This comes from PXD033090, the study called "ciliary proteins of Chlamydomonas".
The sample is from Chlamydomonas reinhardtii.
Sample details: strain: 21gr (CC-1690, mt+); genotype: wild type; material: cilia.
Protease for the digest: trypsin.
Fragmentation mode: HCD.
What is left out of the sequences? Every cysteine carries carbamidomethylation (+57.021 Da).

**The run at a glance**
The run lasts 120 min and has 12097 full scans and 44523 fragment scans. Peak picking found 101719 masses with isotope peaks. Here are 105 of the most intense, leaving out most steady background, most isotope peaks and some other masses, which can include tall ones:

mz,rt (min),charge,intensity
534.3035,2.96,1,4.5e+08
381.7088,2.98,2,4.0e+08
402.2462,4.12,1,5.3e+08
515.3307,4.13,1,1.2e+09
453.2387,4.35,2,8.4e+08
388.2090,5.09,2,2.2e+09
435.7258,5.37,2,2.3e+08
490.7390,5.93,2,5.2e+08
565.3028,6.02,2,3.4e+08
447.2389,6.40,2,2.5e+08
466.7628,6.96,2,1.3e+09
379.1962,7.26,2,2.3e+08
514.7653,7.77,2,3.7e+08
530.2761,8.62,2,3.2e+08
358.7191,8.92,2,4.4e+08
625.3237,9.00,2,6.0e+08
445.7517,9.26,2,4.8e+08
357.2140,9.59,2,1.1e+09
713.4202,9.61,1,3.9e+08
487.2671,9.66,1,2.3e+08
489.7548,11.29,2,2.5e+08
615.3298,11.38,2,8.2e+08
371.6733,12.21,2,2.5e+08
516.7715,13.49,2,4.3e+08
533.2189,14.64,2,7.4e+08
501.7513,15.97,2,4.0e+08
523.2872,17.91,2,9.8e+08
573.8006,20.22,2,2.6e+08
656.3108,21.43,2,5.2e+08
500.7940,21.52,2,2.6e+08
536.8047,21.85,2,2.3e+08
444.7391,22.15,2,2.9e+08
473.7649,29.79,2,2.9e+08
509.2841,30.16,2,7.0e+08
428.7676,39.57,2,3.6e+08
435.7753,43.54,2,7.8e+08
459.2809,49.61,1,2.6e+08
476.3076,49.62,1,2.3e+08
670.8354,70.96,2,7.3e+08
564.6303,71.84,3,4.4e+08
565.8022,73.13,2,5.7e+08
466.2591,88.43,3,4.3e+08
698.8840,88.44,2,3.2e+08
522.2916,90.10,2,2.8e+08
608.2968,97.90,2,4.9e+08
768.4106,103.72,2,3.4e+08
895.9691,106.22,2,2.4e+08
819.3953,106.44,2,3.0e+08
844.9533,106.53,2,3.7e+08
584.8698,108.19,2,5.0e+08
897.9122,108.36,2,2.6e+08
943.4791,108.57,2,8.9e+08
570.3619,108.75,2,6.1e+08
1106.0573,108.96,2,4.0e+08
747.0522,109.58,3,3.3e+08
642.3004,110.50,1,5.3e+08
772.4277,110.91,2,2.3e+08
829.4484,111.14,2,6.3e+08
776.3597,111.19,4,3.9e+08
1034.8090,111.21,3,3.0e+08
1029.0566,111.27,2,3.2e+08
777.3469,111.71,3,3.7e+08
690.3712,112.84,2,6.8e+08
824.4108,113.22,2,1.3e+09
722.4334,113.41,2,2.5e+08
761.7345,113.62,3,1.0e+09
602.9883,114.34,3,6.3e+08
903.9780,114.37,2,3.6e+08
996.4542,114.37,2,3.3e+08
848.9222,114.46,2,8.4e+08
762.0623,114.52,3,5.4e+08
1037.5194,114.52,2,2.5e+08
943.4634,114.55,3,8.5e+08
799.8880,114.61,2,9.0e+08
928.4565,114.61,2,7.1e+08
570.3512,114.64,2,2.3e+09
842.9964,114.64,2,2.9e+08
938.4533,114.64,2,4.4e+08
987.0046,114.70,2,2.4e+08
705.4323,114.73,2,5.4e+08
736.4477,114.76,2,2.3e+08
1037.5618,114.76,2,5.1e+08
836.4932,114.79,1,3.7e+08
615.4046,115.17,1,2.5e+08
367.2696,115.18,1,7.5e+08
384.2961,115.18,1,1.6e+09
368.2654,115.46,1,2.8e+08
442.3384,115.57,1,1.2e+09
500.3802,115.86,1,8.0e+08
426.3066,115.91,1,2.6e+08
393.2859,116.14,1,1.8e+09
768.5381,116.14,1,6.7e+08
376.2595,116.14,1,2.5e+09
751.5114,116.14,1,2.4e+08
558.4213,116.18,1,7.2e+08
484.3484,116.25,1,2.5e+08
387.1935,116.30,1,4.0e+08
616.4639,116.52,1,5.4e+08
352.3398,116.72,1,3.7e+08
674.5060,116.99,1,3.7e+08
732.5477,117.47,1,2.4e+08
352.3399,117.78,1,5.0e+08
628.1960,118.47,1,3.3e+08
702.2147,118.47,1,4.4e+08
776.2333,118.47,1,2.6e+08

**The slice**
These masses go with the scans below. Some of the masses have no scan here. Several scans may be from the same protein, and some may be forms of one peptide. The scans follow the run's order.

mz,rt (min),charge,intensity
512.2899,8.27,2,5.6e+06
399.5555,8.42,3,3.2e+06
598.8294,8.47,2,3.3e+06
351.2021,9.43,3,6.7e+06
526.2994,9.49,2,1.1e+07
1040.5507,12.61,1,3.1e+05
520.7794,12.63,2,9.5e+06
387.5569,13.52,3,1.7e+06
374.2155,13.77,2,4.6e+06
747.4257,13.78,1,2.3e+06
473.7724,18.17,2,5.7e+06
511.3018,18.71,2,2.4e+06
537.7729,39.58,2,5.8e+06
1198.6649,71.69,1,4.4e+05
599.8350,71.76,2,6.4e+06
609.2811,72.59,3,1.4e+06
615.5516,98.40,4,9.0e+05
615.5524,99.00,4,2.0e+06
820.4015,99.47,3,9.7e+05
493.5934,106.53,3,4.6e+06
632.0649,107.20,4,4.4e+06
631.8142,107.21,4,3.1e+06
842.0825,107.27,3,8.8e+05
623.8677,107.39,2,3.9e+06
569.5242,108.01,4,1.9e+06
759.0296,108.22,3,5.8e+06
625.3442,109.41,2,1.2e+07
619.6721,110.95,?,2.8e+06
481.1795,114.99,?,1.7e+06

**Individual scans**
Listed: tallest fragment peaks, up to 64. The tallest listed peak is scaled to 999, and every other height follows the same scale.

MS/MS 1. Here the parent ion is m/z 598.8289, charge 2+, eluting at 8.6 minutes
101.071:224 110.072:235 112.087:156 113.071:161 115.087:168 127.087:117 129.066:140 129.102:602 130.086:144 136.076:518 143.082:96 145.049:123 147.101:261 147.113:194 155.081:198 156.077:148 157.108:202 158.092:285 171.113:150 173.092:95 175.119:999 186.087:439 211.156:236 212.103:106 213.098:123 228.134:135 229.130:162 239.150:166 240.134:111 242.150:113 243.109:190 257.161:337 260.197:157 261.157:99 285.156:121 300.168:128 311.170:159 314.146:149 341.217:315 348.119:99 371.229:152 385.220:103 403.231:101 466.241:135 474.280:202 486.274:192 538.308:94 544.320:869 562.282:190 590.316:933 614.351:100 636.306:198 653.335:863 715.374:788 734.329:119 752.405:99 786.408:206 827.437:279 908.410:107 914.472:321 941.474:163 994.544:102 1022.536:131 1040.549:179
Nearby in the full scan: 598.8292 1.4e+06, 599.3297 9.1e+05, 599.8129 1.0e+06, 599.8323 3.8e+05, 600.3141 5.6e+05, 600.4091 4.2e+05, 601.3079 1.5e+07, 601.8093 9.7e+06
Likeliest peptide: RVNPADVQAAR
Certainty: secure
Competing matches: -
Annotation: 101.071 (imm. Q) | 112.087 (imm. R-NH3) | 157.108 (y1-H2O+) | 158.092 (y1-NH3+) | 175.119 (y1+) | 229.130 (y2-NH3+) | 239.150 (b2-NH3+) | 300.168 (y3-NH3+) | 311.170 (VNP internal) | 538.308 (b5+) | 544.320 (y5+) | 590.316 (precursor-NH3++) | 636.306 (b6-NH3+) | 653.335 (b6+) | 752.405 (b7+) | 827.437 (y8+) | 941.474 (y9+) | 994.544 (a10+) | 1022.536 (b10+) | 1040.549 (y10+)

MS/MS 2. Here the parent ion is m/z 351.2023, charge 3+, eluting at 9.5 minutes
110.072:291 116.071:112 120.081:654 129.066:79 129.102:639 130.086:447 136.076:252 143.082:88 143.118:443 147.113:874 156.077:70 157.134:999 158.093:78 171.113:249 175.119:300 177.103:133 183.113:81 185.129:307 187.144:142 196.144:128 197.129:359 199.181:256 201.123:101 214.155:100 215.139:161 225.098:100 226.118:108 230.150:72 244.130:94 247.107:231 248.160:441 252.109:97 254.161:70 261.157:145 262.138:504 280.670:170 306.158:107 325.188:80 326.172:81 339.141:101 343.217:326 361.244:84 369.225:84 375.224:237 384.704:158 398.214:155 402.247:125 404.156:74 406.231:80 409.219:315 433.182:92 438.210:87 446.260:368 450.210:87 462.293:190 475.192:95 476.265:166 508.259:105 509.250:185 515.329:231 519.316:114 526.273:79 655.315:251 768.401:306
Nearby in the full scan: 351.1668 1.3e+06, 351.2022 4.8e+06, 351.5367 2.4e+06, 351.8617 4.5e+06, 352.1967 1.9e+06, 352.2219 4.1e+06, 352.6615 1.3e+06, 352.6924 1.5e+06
Likeliest peptide: VAILEQHNK
Certainty: secure
Competing matches: -
Annotation: 110.072 (imm. H) | 129.102 (y1-H2O+) | 130.086 (y1-NH3+) | 143.118 (a2+) | 147.113 (y1+) | 171.113 (b2+) | 244.130 (y2-NH3+) | 261.157 (y2+) | 384.704 (y6++) | 398.214 (y3+) | 508.259 (y4-H2O+) | 509.250 (y4-NH3+) | 526.273 (y4+) | 655.315 (y5+) | 768.401 (y6+)
Likely interfering peptide: NSHVAVAIDK [z=3] - 262.138 (y2+) | 339.141 (b3+) | 375.224 (y3+) | 438.210 (b4+) | 446.260 (y4+)

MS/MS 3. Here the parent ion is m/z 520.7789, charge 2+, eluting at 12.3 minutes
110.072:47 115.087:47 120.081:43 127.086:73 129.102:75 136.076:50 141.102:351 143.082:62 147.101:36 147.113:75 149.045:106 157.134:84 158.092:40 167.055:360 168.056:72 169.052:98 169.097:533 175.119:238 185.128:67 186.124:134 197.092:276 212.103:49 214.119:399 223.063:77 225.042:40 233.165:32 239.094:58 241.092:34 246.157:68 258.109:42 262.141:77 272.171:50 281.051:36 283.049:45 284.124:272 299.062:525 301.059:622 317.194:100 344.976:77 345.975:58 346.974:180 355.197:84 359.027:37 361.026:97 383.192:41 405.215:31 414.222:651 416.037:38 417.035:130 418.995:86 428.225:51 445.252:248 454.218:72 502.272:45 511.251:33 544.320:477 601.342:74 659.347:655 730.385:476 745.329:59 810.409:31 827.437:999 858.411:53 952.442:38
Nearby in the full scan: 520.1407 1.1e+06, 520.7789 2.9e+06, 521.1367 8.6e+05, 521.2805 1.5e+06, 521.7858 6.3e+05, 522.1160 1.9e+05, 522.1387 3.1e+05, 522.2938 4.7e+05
Against scan 1, the neutral mass is about 156.10 Da lighter. Recurring here: that scan's y1+, y5+ and y8+.
Likeliest peptide: VNPADVQAAR
Certainty: secure
Competing matches: -
Annotation: 115.087 (AA-CO internal) | 141.102 (PA-CO internal) | 143.082 (AA internal) | 158.092 (y1-NH3+) | 169.097 (PA internal) | 175.119 (y1+) | 186.124 (a2+) | 197.092 (b2-NH3+) | 212.103 (NP internal) | 214.119 (b2+) | 246.157 (y2+) | 284.124 (PAD internal) | 317.194 (y3+) | 383.192 (PADV internal) | 405.215 (y8-H2O++) | 414.222 (y8++) | 428.225 (y4-NH3+) | 445.252 (y4+) | 511.251 (PADVQ internal) | 544.320 (y5+) | 659.347 (y6+) | 730.385 (y7+) | 810.409 (y8-NH3+) | 827.437 (y8+)

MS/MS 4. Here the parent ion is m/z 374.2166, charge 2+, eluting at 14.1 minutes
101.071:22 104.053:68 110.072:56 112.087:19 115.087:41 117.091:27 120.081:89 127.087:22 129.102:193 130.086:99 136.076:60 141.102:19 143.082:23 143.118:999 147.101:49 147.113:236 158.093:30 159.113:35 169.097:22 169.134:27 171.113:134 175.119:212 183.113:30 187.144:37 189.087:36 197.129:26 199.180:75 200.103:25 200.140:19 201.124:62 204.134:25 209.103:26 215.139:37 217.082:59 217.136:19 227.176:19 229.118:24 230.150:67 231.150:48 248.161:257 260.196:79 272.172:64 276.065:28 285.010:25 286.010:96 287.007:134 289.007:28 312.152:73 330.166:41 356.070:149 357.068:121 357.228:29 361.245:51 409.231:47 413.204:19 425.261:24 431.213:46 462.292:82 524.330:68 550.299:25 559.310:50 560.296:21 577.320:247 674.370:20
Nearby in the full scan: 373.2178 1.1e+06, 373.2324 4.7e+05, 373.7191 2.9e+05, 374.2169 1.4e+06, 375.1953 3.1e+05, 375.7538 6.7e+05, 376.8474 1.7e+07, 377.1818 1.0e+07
Likeliest peptide: GLDTLTK
Certainty: secure
Competing matches: -
Annotation: 129.102 (y1-H2O+) | 130.086 (y1-NH3+) | 143.118 (a2+) | 147.113 (y1+) | 171.113 (b2+) | 187.144 (TL-CO internal) | 189.087 (DT-CO internal) | 197.129 (TL-H2O internal) | 201.124 (LD-CO internal) | 215.139 (TL internal) | 217.082 (DT internal) | 229.118 (LD internal) | 230.150 (y2-H2O+) | 248.161 (y2+) | 330.166 (LDT internal) | 361.245 (y3+) | 431.213 (DTLT internal) | 462.292 (y4+) | 559.310 (y5-H2O+) | 560.296 (y5-NH3+) | 577.320 (y5+)

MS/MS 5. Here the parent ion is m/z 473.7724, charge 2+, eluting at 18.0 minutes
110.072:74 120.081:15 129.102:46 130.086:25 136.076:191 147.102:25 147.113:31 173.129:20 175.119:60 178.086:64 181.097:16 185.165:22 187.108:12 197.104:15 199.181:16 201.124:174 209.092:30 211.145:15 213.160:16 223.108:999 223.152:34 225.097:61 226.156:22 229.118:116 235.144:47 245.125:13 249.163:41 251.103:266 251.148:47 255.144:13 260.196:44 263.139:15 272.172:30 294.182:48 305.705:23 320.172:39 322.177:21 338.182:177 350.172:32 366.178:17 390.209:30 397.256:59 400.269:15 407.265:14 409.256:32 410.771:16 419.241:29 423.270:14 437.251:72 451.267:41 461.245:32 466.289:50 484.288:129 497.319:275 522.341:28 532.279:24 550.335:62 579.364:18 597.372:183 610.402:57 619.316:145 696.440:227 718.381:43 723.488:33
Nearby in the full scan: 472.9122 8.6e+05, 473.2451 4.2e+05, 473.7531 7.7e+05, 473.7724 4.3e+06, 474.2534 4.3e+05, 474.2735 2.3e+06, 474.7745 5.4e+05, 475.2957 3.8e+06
Likeliest peptide: SYVLSHIK
Certainty: secure
Competing matches: -
Annotation: 110.072 (imm. H) | 129.102 (y1-H2O+) | 130.086 (y1-NH3+) | 136.076 (imm. Y) | 147.113 (y1+) | 173.129 (LS-CO internal) | 185.165 (VL-CO internal) | 197.104 (SH-CO internal) | 201.124 (LS internal) | 213.160 (VL internal) | 223.108 (a2+) | 225.097 (SH internal) | 235.144 (YV-CO internal) | 251.103 (b2+) | 251.148 (HI internal) | 260.196 (y2+) | 263.139 (YV internal) | 320.172 (LSH-H2O internal) | 322.177 (a3+) | 338.182 (LSH internal) | 350.172 (b3+) | 397.256 (y3+) | 437.251 (VLSH internal) | 451.267 (LSHI internal) | 484.288 (y4+) | 532.279 (b5-H2O+) | 579.364 (y5-H2O+) | 597.372 (y5+) | 696.440 (y6+)

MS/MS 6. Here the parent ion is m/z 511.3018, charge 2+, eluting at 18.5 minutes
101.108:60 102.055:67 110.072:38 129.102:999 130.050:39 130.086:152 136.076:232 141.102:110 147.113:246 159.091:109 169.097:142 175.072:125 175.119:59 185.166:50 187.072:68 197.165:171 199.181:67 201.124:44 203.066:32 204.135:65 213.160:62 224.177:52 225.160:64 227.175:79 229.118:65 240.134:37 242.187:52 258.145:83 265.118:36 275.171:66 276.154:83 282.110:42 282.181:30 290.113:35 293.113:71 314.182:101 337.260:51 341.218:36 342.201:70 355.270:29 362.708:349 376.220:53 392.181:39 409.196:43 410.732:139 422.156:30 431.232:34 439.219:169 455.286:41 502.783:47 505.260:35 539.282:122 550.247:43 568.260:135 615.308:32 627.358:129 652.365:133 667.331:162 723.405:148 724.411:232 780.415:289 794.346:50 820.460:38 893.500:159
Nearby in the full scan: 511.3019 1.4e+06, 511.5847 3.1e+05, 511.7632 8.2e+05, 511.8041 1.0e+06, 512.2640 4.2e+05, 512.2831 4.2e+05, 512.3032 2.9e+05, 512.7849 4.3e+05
Likeliest peptide: KLIVEYEK
Certainty: secure
Competing matches: -
Annotation: 101.108 (a1+) | 102.055 (imm. E) | 129.102 (y1-H2O+) | 130.086 (y1-NH3+) | 136.076 (imm. Y) | 147.113 (y1+) | 224.177 (b2-H2O+) | 225.160 (b2-NH3+) | 242.187 (b2+) | 258.145 (y2-H2O+) | 276.154 (y2+) | 337.260 (b3-H2O+) | 342.201 (IVE internal) | 355.270 (b3+) | 392.181 (VEY internal) | 422.156 (EYE internal) | 439.219 (y3+) | 455.286 (LIVE internal) | 502.783 (precursor-NH3++) | 550.247 (y4-H2O+) | 568.260 (y4+) | 667.331 (y5+) | 780.415 (y6+) | 893.500 (y7+)

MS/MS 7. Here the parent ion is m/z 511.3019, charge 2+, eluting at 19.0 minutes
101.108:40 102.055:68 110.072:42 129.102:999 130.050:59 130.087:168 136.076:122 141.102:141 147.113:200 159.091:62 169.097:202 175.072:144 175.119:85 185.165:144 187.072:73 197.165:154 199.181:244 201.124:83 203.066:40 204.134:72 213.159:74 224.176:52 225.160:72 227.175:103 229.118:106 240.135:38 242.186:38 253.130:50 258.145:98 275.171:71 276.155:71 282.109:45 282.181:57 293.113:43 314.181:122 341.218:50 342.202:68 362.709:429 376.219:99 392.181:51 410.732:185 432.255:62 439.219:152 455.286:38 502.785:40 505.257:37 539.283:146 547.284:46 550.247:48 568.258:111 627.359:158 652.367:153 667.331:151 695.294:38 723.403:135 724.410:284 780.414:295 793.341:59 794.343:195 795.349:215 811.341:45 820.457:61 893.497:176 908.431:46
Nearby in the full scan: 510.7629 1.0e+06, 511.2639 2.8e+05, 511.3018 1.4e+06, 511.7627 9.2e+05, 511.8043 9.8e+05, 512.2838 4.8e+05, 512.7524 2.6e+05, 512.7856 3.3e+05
Same precursor as scan 6. Recurring here: scan 6's b2+, y1+, y2+, y3+, y4+, y5+, y6+ and y7+.
Likeliest peptide: KLIVEYEK
Certainty: secure
Competing matches: -
Annotation: 101.108 (a1+) | 102.055 (imm. E) | 129.102 (y1-H2O+) | 130.087 (y1-NH3+) | 136.076 (imm. Y) | 147.113 (y1+) | 224.176 (b2-H2O+) | 225.160 (b2-NH3+) | 242.186 (b2+) | 258.145 (y2-H2O+) | 276.155 (y2+) | 342.202 (IVE internal) | 392.181 (VEY internal) | 439.219 (y3+) | 455.286 (LIVE internal) | 502.785 (precursor-NH3++) | 550.247 (y4-H2O+) | 568.258 (y4+) | 667.331 (y5+) | 780.414 (y6+) | 893.497 (y7+)

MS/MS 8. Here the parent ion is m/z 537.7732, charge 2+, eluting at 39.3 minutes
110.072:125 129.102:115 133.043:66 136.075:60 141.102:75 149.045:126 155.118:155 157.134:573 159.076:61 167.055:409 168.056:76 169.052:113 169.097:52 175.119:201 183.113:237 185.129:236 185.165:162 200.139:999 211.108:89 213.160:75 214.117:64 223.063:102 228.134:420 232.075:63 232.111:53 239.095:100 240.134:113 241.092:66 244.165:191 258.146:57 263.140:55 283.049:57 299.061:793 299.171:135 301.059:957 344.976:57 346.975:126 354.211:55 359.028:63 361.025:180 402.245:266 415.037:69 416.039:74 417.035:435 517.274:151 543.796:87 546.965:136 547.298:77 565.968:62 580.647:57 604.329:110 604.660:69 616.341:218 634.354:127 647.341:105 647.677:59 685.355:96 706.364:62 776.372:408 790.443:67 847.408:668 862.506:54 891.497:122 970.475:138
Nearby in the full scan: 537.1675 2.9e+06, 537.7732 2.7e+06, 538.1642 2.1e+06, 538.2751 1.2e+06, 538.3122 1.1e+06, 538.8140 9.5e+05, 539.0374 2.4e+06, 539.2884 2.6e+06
Likeliest peptide: NLACVDNLR
Certainty: secure
Competing matches: -
Annotation: 133.043 (imm. C(cam)) | 175.119 (y1+) | 200.139 (a2+) | 211.108 (b2-NH3+) | 228.134 (b2+) | 299.171 (b3+) | 402.245 (y3+) | 517.274 (y4+) | 616.341 (y5+) | 776.372 (y6+) | 847.408 (y7+)

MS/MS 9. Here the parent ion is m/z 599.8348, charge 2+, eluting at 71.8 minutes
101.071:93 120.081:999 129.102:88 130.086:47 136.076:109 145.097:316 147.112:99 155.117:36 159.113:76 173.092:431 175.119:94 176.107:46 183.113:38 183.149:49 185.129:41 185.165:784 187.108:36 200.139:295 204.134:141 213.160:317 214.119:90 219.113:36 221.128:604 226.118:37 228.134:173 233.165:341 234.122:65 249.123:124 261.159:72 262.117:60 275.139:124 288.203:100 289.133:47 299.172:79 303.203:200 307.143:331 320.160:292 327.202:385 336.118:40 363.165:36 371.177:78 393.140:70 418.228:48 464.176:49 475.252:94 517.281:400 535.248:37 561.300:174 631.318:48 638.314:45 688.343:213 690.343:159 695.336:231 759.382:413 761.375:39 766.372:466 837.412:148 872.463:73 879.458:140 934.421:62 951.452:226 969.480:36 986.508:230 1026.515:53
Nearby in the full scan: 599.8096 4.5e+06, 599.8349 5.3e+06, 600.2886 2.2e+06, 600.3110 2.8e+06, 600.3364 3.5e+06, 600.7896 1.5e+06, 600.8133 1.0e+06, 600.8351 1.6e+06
Likeliest peptide: LVNLAGNPICK
Certainty: secure
Competing matches: -
Annotation: 129.102 (y1-H2O+) | 130.086 (y1-NH3+) | 147.112 (y1+) | 185.165 (a2+) | 213.160 (b2+) | 289.133 (y2-H2O+) | 299.172 (NLA internal) | 307.143 (y2+) | 327.202 (b3+) | 371.177 (PIC internal) | 517.281 (y4+) | 631.318 (y5+) | 688.343 (y6+) | 759.382 (y7+) | 872.463 (y8+) | 969.480 (y9-NH3+) | 986.508 (y9+)
Likely interfering peptide: TAFIAGYGDVGK [z=2] - 173.092 (b2+) | 204.134 (y2+) | 303.203 (y3+) | 320.160 (b3+) | 418.228 (y4+) | 475.252 (y5+) | 561.300 (b6+) | 638.314 (y6+) | 695.336 (y7+) | 766.372 (y8+) | 879.458 (y9+)

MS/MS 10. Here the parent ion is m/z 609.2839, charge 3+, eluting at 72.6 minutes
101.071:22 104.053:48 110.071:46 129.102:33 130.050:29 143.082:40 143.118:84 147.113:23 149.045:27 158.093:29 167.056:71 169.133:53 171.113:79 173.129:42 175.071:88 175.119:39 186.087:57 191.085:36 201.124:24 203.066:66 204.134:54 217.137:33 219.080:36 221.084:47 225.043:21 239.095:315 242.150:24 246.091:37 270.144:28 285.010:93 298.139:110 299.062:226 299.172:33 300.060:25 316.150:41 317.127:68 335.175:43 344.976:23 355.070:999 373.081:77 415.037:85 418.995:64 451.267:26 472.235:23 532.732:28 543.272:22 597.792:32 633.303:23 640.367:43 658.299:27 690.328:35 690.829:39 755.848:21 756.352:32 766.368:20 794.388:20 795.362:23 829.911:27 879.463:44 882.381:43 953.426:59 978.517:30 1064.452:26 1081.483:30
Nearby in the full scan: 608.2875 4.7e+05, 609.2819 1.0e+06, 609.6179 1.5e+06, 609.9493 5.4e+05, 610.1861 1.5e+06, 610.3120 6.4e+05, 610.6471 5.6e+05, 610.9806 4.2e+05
Likeliest peptide: DSLMNALQASHDAHMGK
Certainty: secure
Competing matches: -
Annotation: 101.071 (imm. Q) | 104.053 (imm. M) | 110.071 (imm. H) | 129.102 (y1-H2O+) | 147.113 (y1+) | 175.071 (a2+) | 203.066 (b2+) | 204.134 (y2+) | 298.139 (b3-H2O+) | 299.172 (NAL internal) | 316.150 (b3+) | 317.127 (MNA internal) | 335.175 (y3+) | 472.235 (y4+) | 532.732 (y10-NH3++) | 543.272 (y5+) | 597.792 (y11++) | 633.303 (y12++) | 658.299 (y6+) | 690.328 (y13++) | 690.829 (y13++ 13C) | 755.848 (y14++) | 756.352 (y14++ 13C) | 795.362 (y7+) | 882.381 (y8+) | 953.426 (y9+) | 1064.452 (y10-NH3+) | 1081.483 (y10+)

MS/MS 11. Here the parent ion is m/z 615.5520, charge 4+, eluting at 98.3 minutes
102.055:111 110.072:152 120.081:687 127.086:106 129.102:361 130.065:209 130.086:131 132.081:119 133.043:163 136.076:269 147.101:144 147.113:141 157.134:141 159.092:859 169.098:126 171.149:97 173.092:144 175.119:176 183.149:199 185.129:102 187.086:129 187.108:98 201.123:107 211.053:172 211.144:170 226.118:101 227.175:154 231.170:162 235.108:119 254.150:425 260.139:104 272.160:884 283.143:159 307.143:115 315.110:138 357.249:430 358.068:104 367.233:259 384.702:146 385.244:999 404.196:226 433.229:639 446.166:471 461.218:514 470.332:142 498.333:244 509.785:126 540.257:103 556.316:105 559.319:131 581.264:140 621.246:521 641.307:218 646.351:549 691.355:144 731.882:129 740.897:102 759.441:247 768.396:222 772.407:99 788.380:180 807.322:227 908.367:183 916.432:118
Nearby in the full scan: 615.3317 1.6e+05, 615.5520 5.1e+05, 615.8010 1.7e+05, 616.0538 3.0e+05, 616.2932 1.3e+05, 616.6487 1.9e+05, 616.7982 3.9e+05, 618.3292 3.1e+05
Likeliest peptide: GKEEHKPIVVDFTATWCGPCK
Certainty: secure
Competing matches: -
Annotation: 102.055 (imm. E) | 110.072 (imm. H) | 120.081 (imm. F) | 129.102 (y1-H2O+) | 130.086 (y1-NH3+) | 133.043 (imm. C(cam)) | 147.113 (y1+) | 159.092 (imm. W) | 169.098 (b2-NH3+) | 307.143 (y2+) | 315.110 (CGP internal) | 404.196 (y3+) | 461.218 (y4+) | 509.785 (b9++) | 559.319 (b10++) | 581.264 (b5+) | 621.246 (y5+) | 691.355 (b6-H2O+) | 731.882 (b13-H2O++) | 740.897 (b13++) | 807.322 (y6+) | 908.367 (y7+)

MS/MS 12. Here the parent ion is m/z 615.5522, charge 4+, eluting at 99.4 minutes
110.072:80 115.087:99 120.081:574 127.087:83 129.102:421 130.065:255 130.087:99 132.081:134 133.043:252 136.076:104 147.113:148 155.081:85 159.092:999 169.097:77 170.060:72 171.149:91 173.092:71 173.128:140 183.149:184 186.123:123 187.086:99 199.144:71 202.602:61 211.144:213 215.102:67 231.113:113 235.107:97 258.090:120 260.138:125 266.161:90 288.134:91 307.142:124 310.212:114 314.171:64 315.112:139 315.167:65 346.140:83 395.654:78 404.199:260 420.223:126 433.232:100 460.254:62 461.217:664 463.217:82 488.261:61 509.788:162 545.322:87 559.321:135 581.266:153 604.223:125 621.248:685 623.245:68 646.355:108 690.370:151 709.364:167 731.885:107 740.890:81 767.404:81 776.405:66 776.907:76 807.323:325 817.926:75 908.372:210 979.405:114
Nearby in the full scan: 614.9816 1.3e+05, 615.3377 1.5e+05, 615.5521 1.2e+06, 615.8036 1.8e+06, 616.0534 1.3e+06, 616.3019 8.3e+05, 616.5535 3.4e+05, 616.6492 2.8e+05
Same precursor as scan 11. Recurring here: that scan's b13++, y1+, y2+, y3+, y4+, y5+, y6+ and y7+.
Likeliest peptide: GKEEHKPIVVDFTATWCGPCK
Certainty: secure
Competing matches: -
Annotation: 110.072 (imm. H) | 120.081 (imm. F) | 127.087 (GP-CO internal) | 129.102 (y1-H2O+) | 130.087 (y1-NH3+) | 133.043 (imm. C(cam)) | 147.113 (y1+) | 155.081 (GP internal) | 159.092 (imm. W) | 169.097 (b2-NH3+) | 171.149 (VV-CO internal) | 173.092 (TA internal) | 183.149 (PI-CO internal) | 186.123 (b2+) | 199.144 (VV internal) | 202.602 (y3++) | 211.144 (PI internal) | 215.102 (VD internal) | 231.113 (y4++) | 258.090 (PC internal) | 260.138 (TW-CO internal) | 266.161 (HK internal) | 288.134 (TW internal) | 307.142 (y2+) | 310.212 (PIV internal) | 314.171 (VVD internal) | 315.112 (CGP internal) | 315.167 (b3+) | 395.654 (y6-NH3++) | 404.199 (y3+) | 460.254 (b8++) | 461.217 (y4+) | 463.217 (VDFT internal) | 509.788 (b9++) | 559.321 (b10++) | 581.266 (b5+) | 604.223 (y5-NH3+) | 621.248 (y5+) | 690.370 (b12++) | 709.364 (b6+) | 731.885 (b13-H2O++) | 740.890 (b13++) | 767.404 (b14-H2O++) | 776.405 (b14++) | 776.907 (b14++ 13C) | 807.323 (y6+) | 817.926 (b15-H2O++) | 908.372 (y7+) | 979.405 (y8+)

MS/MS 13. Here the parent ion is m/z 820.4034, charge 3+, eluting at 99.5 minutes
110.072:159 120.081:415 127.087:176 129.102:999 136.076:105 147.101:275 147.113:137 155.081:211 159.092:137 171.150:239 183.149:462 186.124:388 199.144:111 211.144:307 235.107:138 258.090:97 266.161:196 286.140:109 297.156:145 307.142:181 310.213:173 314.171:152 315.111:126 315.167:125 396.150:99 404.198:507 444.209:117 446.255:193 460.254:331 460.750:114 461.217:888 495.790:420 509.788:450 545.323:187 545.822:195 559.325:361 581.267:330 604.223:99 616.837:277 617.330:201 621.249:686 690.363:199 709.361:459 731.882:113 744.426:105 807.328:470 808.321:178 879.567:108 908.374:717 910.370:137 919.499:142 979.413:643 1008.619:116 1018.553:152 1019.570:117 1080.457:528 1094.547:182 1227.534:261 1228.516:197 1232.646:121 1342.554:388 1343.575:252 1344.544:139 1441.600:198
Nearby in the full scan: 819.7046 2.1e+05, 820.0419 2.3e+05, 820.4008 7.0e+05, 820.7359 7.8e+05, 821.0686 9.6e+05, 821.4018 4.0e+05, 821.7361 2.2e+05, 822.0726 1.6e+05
The same neutral mass as scan 12, in a different charge state and at about the same time. Recurring here: scan 12's y1+, y2+, y3+, y4+, y5+, y6+, y7+ and y8+.
Likeliest peptide: GKEEHKPIVVDFTATWCGPCK
Certainty: secure
Competing matches: -
Annotation: 110.072 (imm. H) | 120.081 (imm. F) | 127.087 (GP-CO internal) | 129.102 (y1-H2O+) | 147.113 (y1+) | 155.081 (GP internal) | 159.092 (imm. W) | 171.150 (VV-CO internal) | 183.149 (PI-CO internal) | 186.124 (b2+) | 199.144 (VV internal) | 211.144 (PI internal) | 258.090 (PC internal) | 266.161 (HK internal) | 297.156 (b3-H2O+) | 307.142 (y2+) | 310.213 (PIV internal) | 314.171 (VVD internal) | 315.111 (CGP internal) | 315.167 (b3+) | 396.150 (EEH internal) | 404.198 (y3+) | 444.209 (b4+) | 460.254 (b8++) | 461.217 (y4+) | 509.788 (b9++) | 559.325 (b10++) | 581.267 (b5+) | 604.223 (y5-NH3+) | 616.837 (b11++) | 621.249 (y5+) | 690.363 (b12++) | 709.361 (b6+) | 731.882 (b13-H2O++) | 807.328 (y6+) | 908.374 (y7+) | 919.499 (b8+) | 979.413 (y8+) | 1080.457 (y9+) | 1227.534 (y10+) | 1342.554 (y11+)

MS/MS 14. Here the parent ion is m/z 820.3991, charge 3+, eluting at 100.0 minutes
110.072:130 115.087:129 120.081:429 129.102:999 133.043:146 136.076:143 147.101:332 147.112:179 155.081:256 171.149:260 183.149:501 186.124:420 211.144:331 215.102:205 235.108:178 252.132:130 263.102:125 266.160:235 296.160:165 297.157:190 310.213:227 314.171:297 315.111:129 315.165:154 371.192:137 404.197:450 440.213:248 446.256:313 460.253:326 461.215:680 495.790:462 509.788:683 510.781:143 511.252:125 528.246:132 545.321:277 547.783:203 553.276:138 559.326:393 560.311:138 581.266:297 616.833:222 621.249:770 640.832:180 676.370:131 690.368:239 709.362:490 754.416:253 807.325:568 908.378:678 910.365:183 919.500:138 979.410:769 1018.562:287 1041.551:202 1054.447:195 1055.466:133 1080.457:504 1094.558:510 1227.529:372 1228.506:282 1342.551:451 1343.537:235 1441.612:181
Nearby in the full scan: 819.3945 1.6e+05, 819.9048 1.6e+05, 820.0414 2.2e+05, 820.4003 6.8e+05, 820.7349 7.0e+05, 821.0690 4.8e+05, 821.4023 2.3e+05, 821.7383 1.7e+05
The same neutral mass as scan 11, at another charge, but 2 min later. Shared peaks include that scan's b9++, b10++, y1+, y3+, y4+, y5+, y6+ and y7+.
Likeliest peptide: GKEEHKPIVVDFTATWCGPCK
Certainty: secure
Competing matches: -
Annotation: 110.072 (imm. H) | 120.081 (imm. F) | 129.102 (y1-H2O+) | 133.043 (imm. C(cam)) | 147.112 (y1+) | 155.081 (GP internal) | 183.149 (PI-CO internal) | 186.124 (b2+) | 211.144 (PI internal) | 215.102 (VD internal) | 235.108 (DF-CO internal) | 263.102 (DF internal) | 266.160 (HK internal) | 297.157 (b3-H2O+) | 310.213 (PIV internal) | 314.171 (VVD internal) | 315.111 (CGP internal) | 315.165 (b3+) | 404.197 (y3+) | 460.253 (b8++) | 461.215 (y4+) | 509.788 (b9++) | 553.276 (a5+) | 559.326 (b10++) | 581.266 (b5+) | 616.833 (b11++) | 621.249 (y5+) | 690.368 (b12++) | 709.362 (b6+) | 807.325 (y6+) | 908.378 (y7+) | 919.500 (b8+) | 979.410 (y8+) | 1018.562 (b9+) | 1080.457 (y9+) | 1227.529 (y10+) | 1342.551 (y11+) | 1441.612 (y12+)

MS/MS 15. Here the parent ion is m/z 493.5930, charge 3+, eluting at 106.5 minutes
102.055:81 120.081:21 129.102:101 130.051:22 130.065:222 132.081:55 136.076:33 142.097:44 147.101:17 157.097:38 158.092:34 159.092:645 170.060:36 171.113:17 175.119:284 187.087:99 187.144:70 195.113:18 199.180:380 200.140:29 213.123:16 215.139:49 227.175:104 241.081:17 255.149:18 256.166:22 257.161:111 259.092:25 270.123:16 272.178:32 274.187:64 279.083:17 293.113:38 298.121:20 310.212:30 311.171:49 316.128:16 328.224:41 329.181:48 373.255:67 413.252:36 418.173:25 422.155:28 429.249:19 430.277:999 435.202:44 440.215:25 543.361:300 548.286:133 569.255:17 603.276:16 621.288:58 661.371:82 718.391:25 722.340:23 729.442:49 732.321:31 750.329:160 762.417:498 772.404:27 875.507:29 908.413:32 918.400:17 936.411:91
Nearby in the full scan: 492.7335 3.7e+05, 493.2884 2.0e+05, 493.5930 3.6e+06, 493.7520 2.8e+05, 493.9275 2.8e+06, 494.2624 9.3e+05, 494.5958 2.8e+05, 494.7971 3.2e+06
Likeliest peptide: KAEYEEWLGVVR
Certainty: secure
Competing matches: -
Annotation: 102.055 (imm. E) | 129.102 (GV-CO internal) | 136.076 (imm. Y) | 157.097 (GV internal) | 158.092 (y1-NH3+) | 159.092 (imm. W) | 171.113 (LG internal) | 175.119 (y1+) | 200.140 (b2+) | 241.081 (EE-H2O internal) | 256.166 (GVV internal) | 257.161 (y2-NH3+) | 259.092 (EE internal) | 274.187 (y2+) | 293.113 (EY internal) | 298.121 (EW-H2O internal) | 311.171 (b3-H2O+) | 316.128 (EW internal) | 329.181 (b3+) | 373.255 (y3+) | 413.252 (y4-NH3+) | 422.155 (EYE internal) | 430.277 (y4+) | 543.361 (y5+) | 603.276 (b5-H2O+) | 621.288 (b5+) | 722.340 (a6+) | 729.442 (y6+) | 732.321 (b6-H2O+) | 750.329 (b6+) | 908.413 (a7+) | 918.400 (b7-H2O+) | 936.411 (b7+)

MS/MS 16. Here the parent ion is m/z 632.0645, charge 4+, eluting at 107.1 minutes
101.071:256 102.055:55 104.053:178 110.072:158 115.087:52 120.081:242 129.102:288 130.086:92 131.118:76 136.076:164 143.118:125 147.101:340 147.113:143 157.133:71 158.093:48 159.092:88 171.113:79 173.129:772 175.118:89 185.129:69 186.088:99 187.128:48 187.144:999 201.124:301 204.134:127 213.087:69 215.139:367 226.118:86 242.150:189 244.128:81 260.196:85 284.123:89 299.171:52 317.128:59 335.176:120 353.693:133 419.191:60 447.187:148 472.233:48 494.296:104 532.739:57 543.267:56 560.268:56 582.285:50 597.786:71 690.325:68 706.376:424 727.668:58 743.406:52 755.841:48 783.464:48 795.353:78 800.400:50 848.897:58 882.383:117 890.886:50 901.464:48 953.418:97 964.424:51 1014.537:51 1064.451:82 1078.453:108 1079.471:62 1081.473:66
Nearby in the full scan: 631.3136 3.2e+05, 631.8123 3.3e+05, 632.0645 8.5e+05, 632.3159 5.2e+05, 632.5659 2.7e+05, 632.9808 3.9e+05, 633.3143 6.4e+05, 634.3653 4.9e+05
Likeliest peptide: TLLQDKDSLMNALQASHDAHMGK with an M+1 precursor
Certainty: secure
Competing matches: -
Annotation: 101.071 (imm. Q) | 104.053 (imm. M) | 110.072 (imm. H) | 129.102 (y1-H2O+) | 130.086 (y1-NH3+) | 147.113 (y1+) | 187.144 (a2+) | 204.134 (y2+) | 215.139 (b2+) | 299.171 (NAL internal) | 317.128 (MNA internal) | 335.176 (y3+) | 447.187 (DSLM internal) | 472.233 (y4+) | 532.739 (y10-NH3++) | 543.267 (y5+) | 597.786 (y11++) | 690.325 (y13++) | 755.841 (y14++) | 795.353 (y7+) | 882.383 (y8+) | 901.464 (b8+) | 953.418 (y9+) | 1014.537 (b9+) | 1064.451 (y10-NH3+) | 1081.473 (y10+)

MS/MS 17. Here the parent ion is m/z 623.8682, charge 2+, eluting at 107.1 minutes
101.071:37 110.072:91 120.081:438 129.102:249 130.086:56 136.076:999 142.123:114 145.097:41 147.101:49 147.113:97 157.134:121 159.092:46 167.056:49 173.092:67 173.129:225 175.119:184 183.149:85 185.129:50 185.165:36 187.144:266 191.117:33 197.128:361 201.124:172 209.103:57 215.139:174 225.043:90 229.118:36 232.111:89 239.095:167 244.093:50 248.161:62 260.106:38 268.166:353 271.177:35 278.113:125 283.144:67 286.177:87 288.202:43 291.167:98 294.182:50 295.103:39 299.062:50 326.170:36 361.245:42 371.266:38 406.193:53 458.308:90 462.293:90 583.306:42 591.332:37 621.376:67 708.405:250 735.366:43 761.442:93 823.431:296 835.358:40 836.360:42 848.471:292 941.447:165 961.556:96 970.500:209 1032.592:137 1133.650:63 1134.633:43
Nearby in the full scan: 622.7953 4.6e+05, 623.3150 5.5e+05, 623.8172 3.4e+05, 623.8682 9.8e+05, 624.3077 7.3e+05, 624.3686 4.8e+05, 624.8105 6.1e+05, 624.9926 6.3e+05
Likeliest peptide: ITAISGLETLTK
Certainty: secure
Competing matches: -
Annotation: 129.102 (y1-H2O+) | 130.086 (y1-NH3+) | 147.113 (y1+) | 187.144 (a2+) | 197.128 (b2-H2O+) | 215.139 (b2+) | 248.161 (y2+) | 268.166 (b3-H2O+) | 286.177 (b3+) | 361.245 (y3+) | 462.293 (y4+) | 591.332 (y5+) | 761.442 (y7+) | 848.471 (y8+) | 961.556 (y9+) | 1032.592 (y10+) | 1133.650 (y11+)
Likely interfering peptide: GGYFDSYGIIR [z=2] - 175.119 (y1+) | 278.113 (b3+) | 288.202 (y2+) | 458.308 (y4+) | 621.376 (y5+) | 708.405 (y6+) | 823.431 (y7+) | 970.500 (y8+)

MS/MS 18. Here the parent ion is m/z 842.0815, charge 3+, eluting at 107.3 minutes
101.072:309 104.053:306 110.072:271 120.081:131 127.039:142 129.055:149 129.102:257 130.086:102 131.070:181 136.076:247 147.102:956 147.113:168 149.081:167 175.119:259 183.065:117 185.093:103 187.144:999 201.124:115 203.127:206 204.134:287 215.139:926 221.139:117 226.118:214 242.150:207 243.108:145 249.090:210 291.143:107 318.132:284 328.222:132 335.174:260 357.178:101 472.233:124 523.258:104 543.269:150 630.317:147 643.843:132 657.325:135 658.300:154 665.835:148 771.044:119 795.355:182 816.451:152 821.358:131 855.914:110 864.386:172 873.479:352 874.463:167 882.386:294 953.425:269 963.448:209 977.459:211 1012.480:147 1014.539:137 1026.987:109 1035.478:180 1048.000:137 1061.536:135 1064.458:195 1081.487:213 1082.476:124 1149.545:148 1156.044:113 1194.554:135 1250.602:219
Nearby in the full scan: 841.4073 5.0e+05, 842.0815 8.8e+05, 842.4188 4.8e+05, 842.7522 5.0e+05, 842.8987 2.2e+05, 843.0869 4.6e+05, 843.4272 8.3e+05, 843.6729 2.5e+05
Relative to scan 10, this peptide measures about 698.39 Da heavier. Shared peaks include scan 10's y3+, y4+, y5+, y6+, y7+, y8+, y9+ and y10+. Moved by the same mass: that scan's b3+ to 1014.539 (b9+ here).
Likeliest peptide: TLLQDKDSLMNALQASHDAHMGK
Certainty: secure
Competing matches: -
Annotation: 101.072 (imm. Q) | 104.053 (imm. M) | 110.072 (imm. H) | 129.102 (y1-H2O+) | 130.086 (y1-NH3+) | 147.113 (y1+) | 187.144 (a2+) | 201.124 (SL internal) | 204.134 (y2+) | 215.139 (b2+) | 242.150 (LQ internal) | 328.222 (b3+) | 335.174 (y3+) | 357.178 (LQD internal) | 472.233 (y4+) | 543.269 (y5+) | 630.317 (b11++) | 657.325 (b12-NH3++) | 658.300 (y6+) | 665.835 (b12++) | 795.355 (y7+) | 855.914 (y16++) | 864.386 (y8-H2O+) | 882.386 (y8+) | 953.425 (y9+) | 977.459 (y18++) | 1014.539 (b9+) | 1064.458 (y10-NH3+) | 1081.487 (y10+) | 1194.554 (y11+)

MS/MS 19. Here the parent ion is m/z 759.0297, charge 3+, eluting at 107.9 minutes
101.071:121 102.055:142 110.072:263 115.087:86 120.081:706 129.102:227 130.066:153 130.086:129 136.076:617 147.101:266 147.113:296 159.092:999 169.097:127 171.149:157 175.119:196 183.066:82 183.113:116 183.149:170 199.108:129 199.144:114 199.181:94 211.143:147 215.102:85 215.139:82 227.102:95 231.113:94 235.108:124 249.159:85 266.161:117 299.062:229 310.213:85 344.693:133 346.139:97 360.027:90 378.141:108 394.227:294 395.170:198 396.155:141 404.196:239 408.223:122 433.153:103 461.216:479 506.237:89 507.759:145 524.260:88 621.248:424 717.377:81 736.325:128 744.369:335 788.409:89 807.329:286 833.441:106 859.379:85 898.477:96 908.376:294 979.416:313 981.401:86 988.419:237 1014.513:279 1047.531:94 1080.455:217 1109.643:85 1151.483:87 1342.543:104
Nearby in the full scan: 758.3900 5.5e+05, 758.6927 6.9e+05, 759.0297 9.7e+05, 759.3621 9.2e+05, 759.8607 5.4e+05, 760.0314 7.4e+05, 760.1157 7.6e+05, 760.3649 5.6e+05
Likeliest peptide: EEHKPIVVDFTATWCGPCK with an M+1 precursor
Certainty: secure
Competing matches: -
Annotation: 102.055 (a1+) | 110.072 (imm. H) | 120.081 (imm. F) | 129.102 (y1-H2O+) | 130.086 (y1-NH3+) | 147.113 (y1+) | 159.092 (imm. W) | 171.149 (VV-CO internal) | 183.149 (PI-CO internal) | 199.144 (VV internal) | 211.143 (PI internal) | 215.102 (VD internal) | 231.113 (y4++) | 266.161 (HK internal) | 310.213 (PIV internal) | 378.141 (b3-H2O+) | 396.155 (b3+) | 404.196 (y3+) | 408.223 (b7-H2O++) | 461.216 (y4+) | 506.237 (b4-H2O+) | 621.248 (y5+) | 807.329 (y6+) | 833.441 (b7+) | 908.376 (y7+) | 979.416 (y8+) | 1047.531 (b9+) | 1080.455 (y9+) | 1342.543 (y11+)

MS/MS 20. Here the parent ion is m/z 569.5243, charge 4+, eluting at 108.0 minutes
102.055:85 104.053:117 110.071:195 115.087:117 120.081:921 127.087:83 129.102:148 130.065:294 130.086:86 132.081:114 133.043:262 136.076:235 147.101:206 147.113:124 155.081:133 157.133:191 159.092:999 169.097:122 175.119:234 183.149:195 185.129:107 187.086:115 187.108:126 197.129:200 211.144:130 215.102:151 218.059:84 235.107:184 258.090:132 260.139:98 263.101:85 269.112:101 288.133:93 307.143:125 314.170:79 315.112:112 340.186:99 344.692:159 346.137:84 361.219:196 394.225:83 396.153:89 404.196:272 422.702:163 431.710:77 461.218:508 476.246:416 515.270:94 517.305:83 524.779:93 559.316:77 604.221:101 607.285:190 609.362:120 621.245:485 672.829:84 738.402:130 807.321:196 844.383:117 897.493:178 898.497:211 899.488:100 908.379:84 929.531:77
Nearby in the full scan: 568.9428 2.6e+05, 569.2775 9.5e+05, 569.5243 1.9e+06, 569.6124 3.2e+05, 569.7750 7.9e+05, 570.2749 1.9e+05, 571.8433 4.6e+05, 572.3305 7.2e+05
Likeliest peptide: EEHKPIVVDFTATWCGPCK with an M+1 precursor
Certainty: probable
Competing matches: -
Annotation: 102.055 (a1+) | 110.071 (imm. H) | 120.081 (imm. F) | 129.102 (y1-H2O+) | 130.086 (y1-NH3+) | 133.043 (imm. C(cam)) | 147.113 (y1+) | 159.092 (imm. W) | 307.143 (y2+) | 314.170 (VVD internal) | 315.112 (CGP internal) | 396.153 (b3+) | 404.196 (y3+) | 461.218 (y4+) | 515.270 (b9-H2O++) | 604.221 (y5-NH3+) | 621.245 (y5+) | 807.321 (y6+) | 908.379 (y7+)

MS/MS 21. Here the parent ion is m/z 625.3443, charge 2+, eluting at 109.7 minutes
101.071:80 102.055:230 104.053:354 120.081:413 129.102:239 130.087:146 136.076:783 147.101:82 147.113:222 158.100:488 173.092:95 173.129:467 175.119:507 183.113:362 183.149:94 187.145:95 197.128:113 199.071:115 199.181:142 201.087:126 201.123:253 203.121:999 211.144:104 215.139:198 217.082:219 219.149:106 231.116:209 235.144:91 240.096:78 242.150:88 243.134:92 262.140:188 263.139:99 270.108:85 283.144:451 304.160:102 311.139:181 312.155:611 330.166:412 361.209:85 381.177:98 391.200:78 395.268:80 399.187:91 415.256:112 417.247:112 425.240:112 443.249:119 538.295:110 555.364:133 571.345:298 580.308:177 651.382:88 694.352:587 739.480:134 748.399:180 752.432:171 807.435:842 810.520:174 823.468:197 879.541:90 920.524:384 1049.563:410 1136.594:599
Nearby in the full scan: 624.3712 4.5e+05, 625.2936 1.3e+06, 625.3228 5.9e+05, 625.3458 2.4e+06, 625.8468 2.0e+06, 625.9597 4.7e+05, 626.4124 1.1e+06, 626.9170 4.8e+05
Likeliest peptide: ISEIINYLER
Certainty: secure
Competing matches: -
Annotation: 102.055 (imm. E) | 136.076 (imm. Y) | 173.129 (a2+) | 175.119 (y1+) | 183.113 (b2-H2O+) | 199.071 (SE-H2O internal) | 201.123 (b2+) | 215.139 (EI-CO internal) | 217.082 (SE internal) | 243.134 (EI internal) | 304.160 (y2+) | 312.155 (b3-H2O+) | 330.166 (b3+) | 391.200 (INY internal) | 415.256 (a4+) | 417.247 (y3+) | 425.240 (b4-H2O+) | 443.249 (b4+) | 580.308 (y4+) | 694.352 (y5+) | 807.435 (y6+) | 920.524 (y7+) | 1049.563 (y8+) | 1136.594 (y9+)

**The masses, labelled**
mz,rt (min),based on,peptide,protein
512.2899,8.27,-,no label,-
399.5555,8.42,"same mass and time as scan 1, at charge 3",RVNPADVQAAR,DRC3
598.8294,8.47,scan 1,RVNPADVQAAR,DRC3
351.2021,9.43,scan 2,VAILEQHNK,DRC3
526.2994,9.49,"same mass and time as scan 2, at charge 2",VAILEQHNK,DRC3
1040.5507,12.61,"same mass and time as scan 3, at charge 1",VNPADVQAAR,DRC3
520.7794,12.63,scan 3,VNPADVQAAR,DRC3
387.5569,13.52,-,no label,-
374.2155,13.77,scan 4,GLDTLTK,DRC3
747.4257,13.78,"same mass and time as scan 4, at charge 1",GLDTLTK,DRC3
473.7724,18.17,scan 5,SYVLSHIK,DRC3
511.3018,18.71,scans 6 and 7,KLIVEYEK,DRC3
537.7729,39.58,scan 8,NLACVDNLR,DRC3
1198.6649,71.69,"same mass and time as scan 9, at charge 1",LVNLAGNPICK,DRC3
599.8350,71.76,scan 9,LVNLAGNPICK,DRC3
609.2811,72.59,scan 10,DSLMNALQASHDAHMGK,DRC3
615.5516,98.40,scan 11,GKEEHKPIVVDFTATWCGPCK,TRXH
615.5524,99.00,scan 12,GKEEHKPIVVDFTATWCGPCK,TRXH
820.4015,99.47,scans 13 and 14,GKEEHKPIVVDFTATWCGPCK,TRXH
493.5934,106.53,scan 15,KAEYEEWLGVVR,DRC3
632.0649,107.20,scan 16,TLLQDKDSLMNALQASHDAHMGK with an M+1 precursor,DRC3
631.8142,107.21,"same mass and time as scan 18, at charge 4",TLLQDKDSLMNALQASHDAHMGK,DRC3
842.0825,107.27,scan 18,TLLQDKDSLMNALQASHDAHMGK,DRC3
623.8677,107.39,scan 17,ITAISGLETLTK,DRC3
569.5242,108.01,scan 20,EEHKPIVVDFTATWCGPCK with an M+1 precursor,TRXH
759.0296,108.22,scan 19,EEHKPIVVDFTATWCGPCK with an M+1 precursor,TRXH
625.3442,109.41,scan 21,ISEIINYLER,DRC3
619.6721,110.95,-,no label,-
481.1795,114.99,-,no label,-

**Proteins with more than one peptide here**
- Scans 1, 2, 3, 4, 5, 6, 7, 8, 9, 10, 15, 16, 17, 18 and 21: 13 peptides of Dynein regulatory complex subunit 3 (DRC3, A8IVX2). These scans cover residues 56-71, 101-112, 162-172, 178-185, 194-204, 289-297, 299-310, 322-329, 441-463 and 498-507 of its 524 residues.
- Scans 11, 12, 13, 14, 19 and 20: 2 peptides of Thioredoxin H-type (TRXH, P80028). These scans cover residues 21-41 of its 113 residues.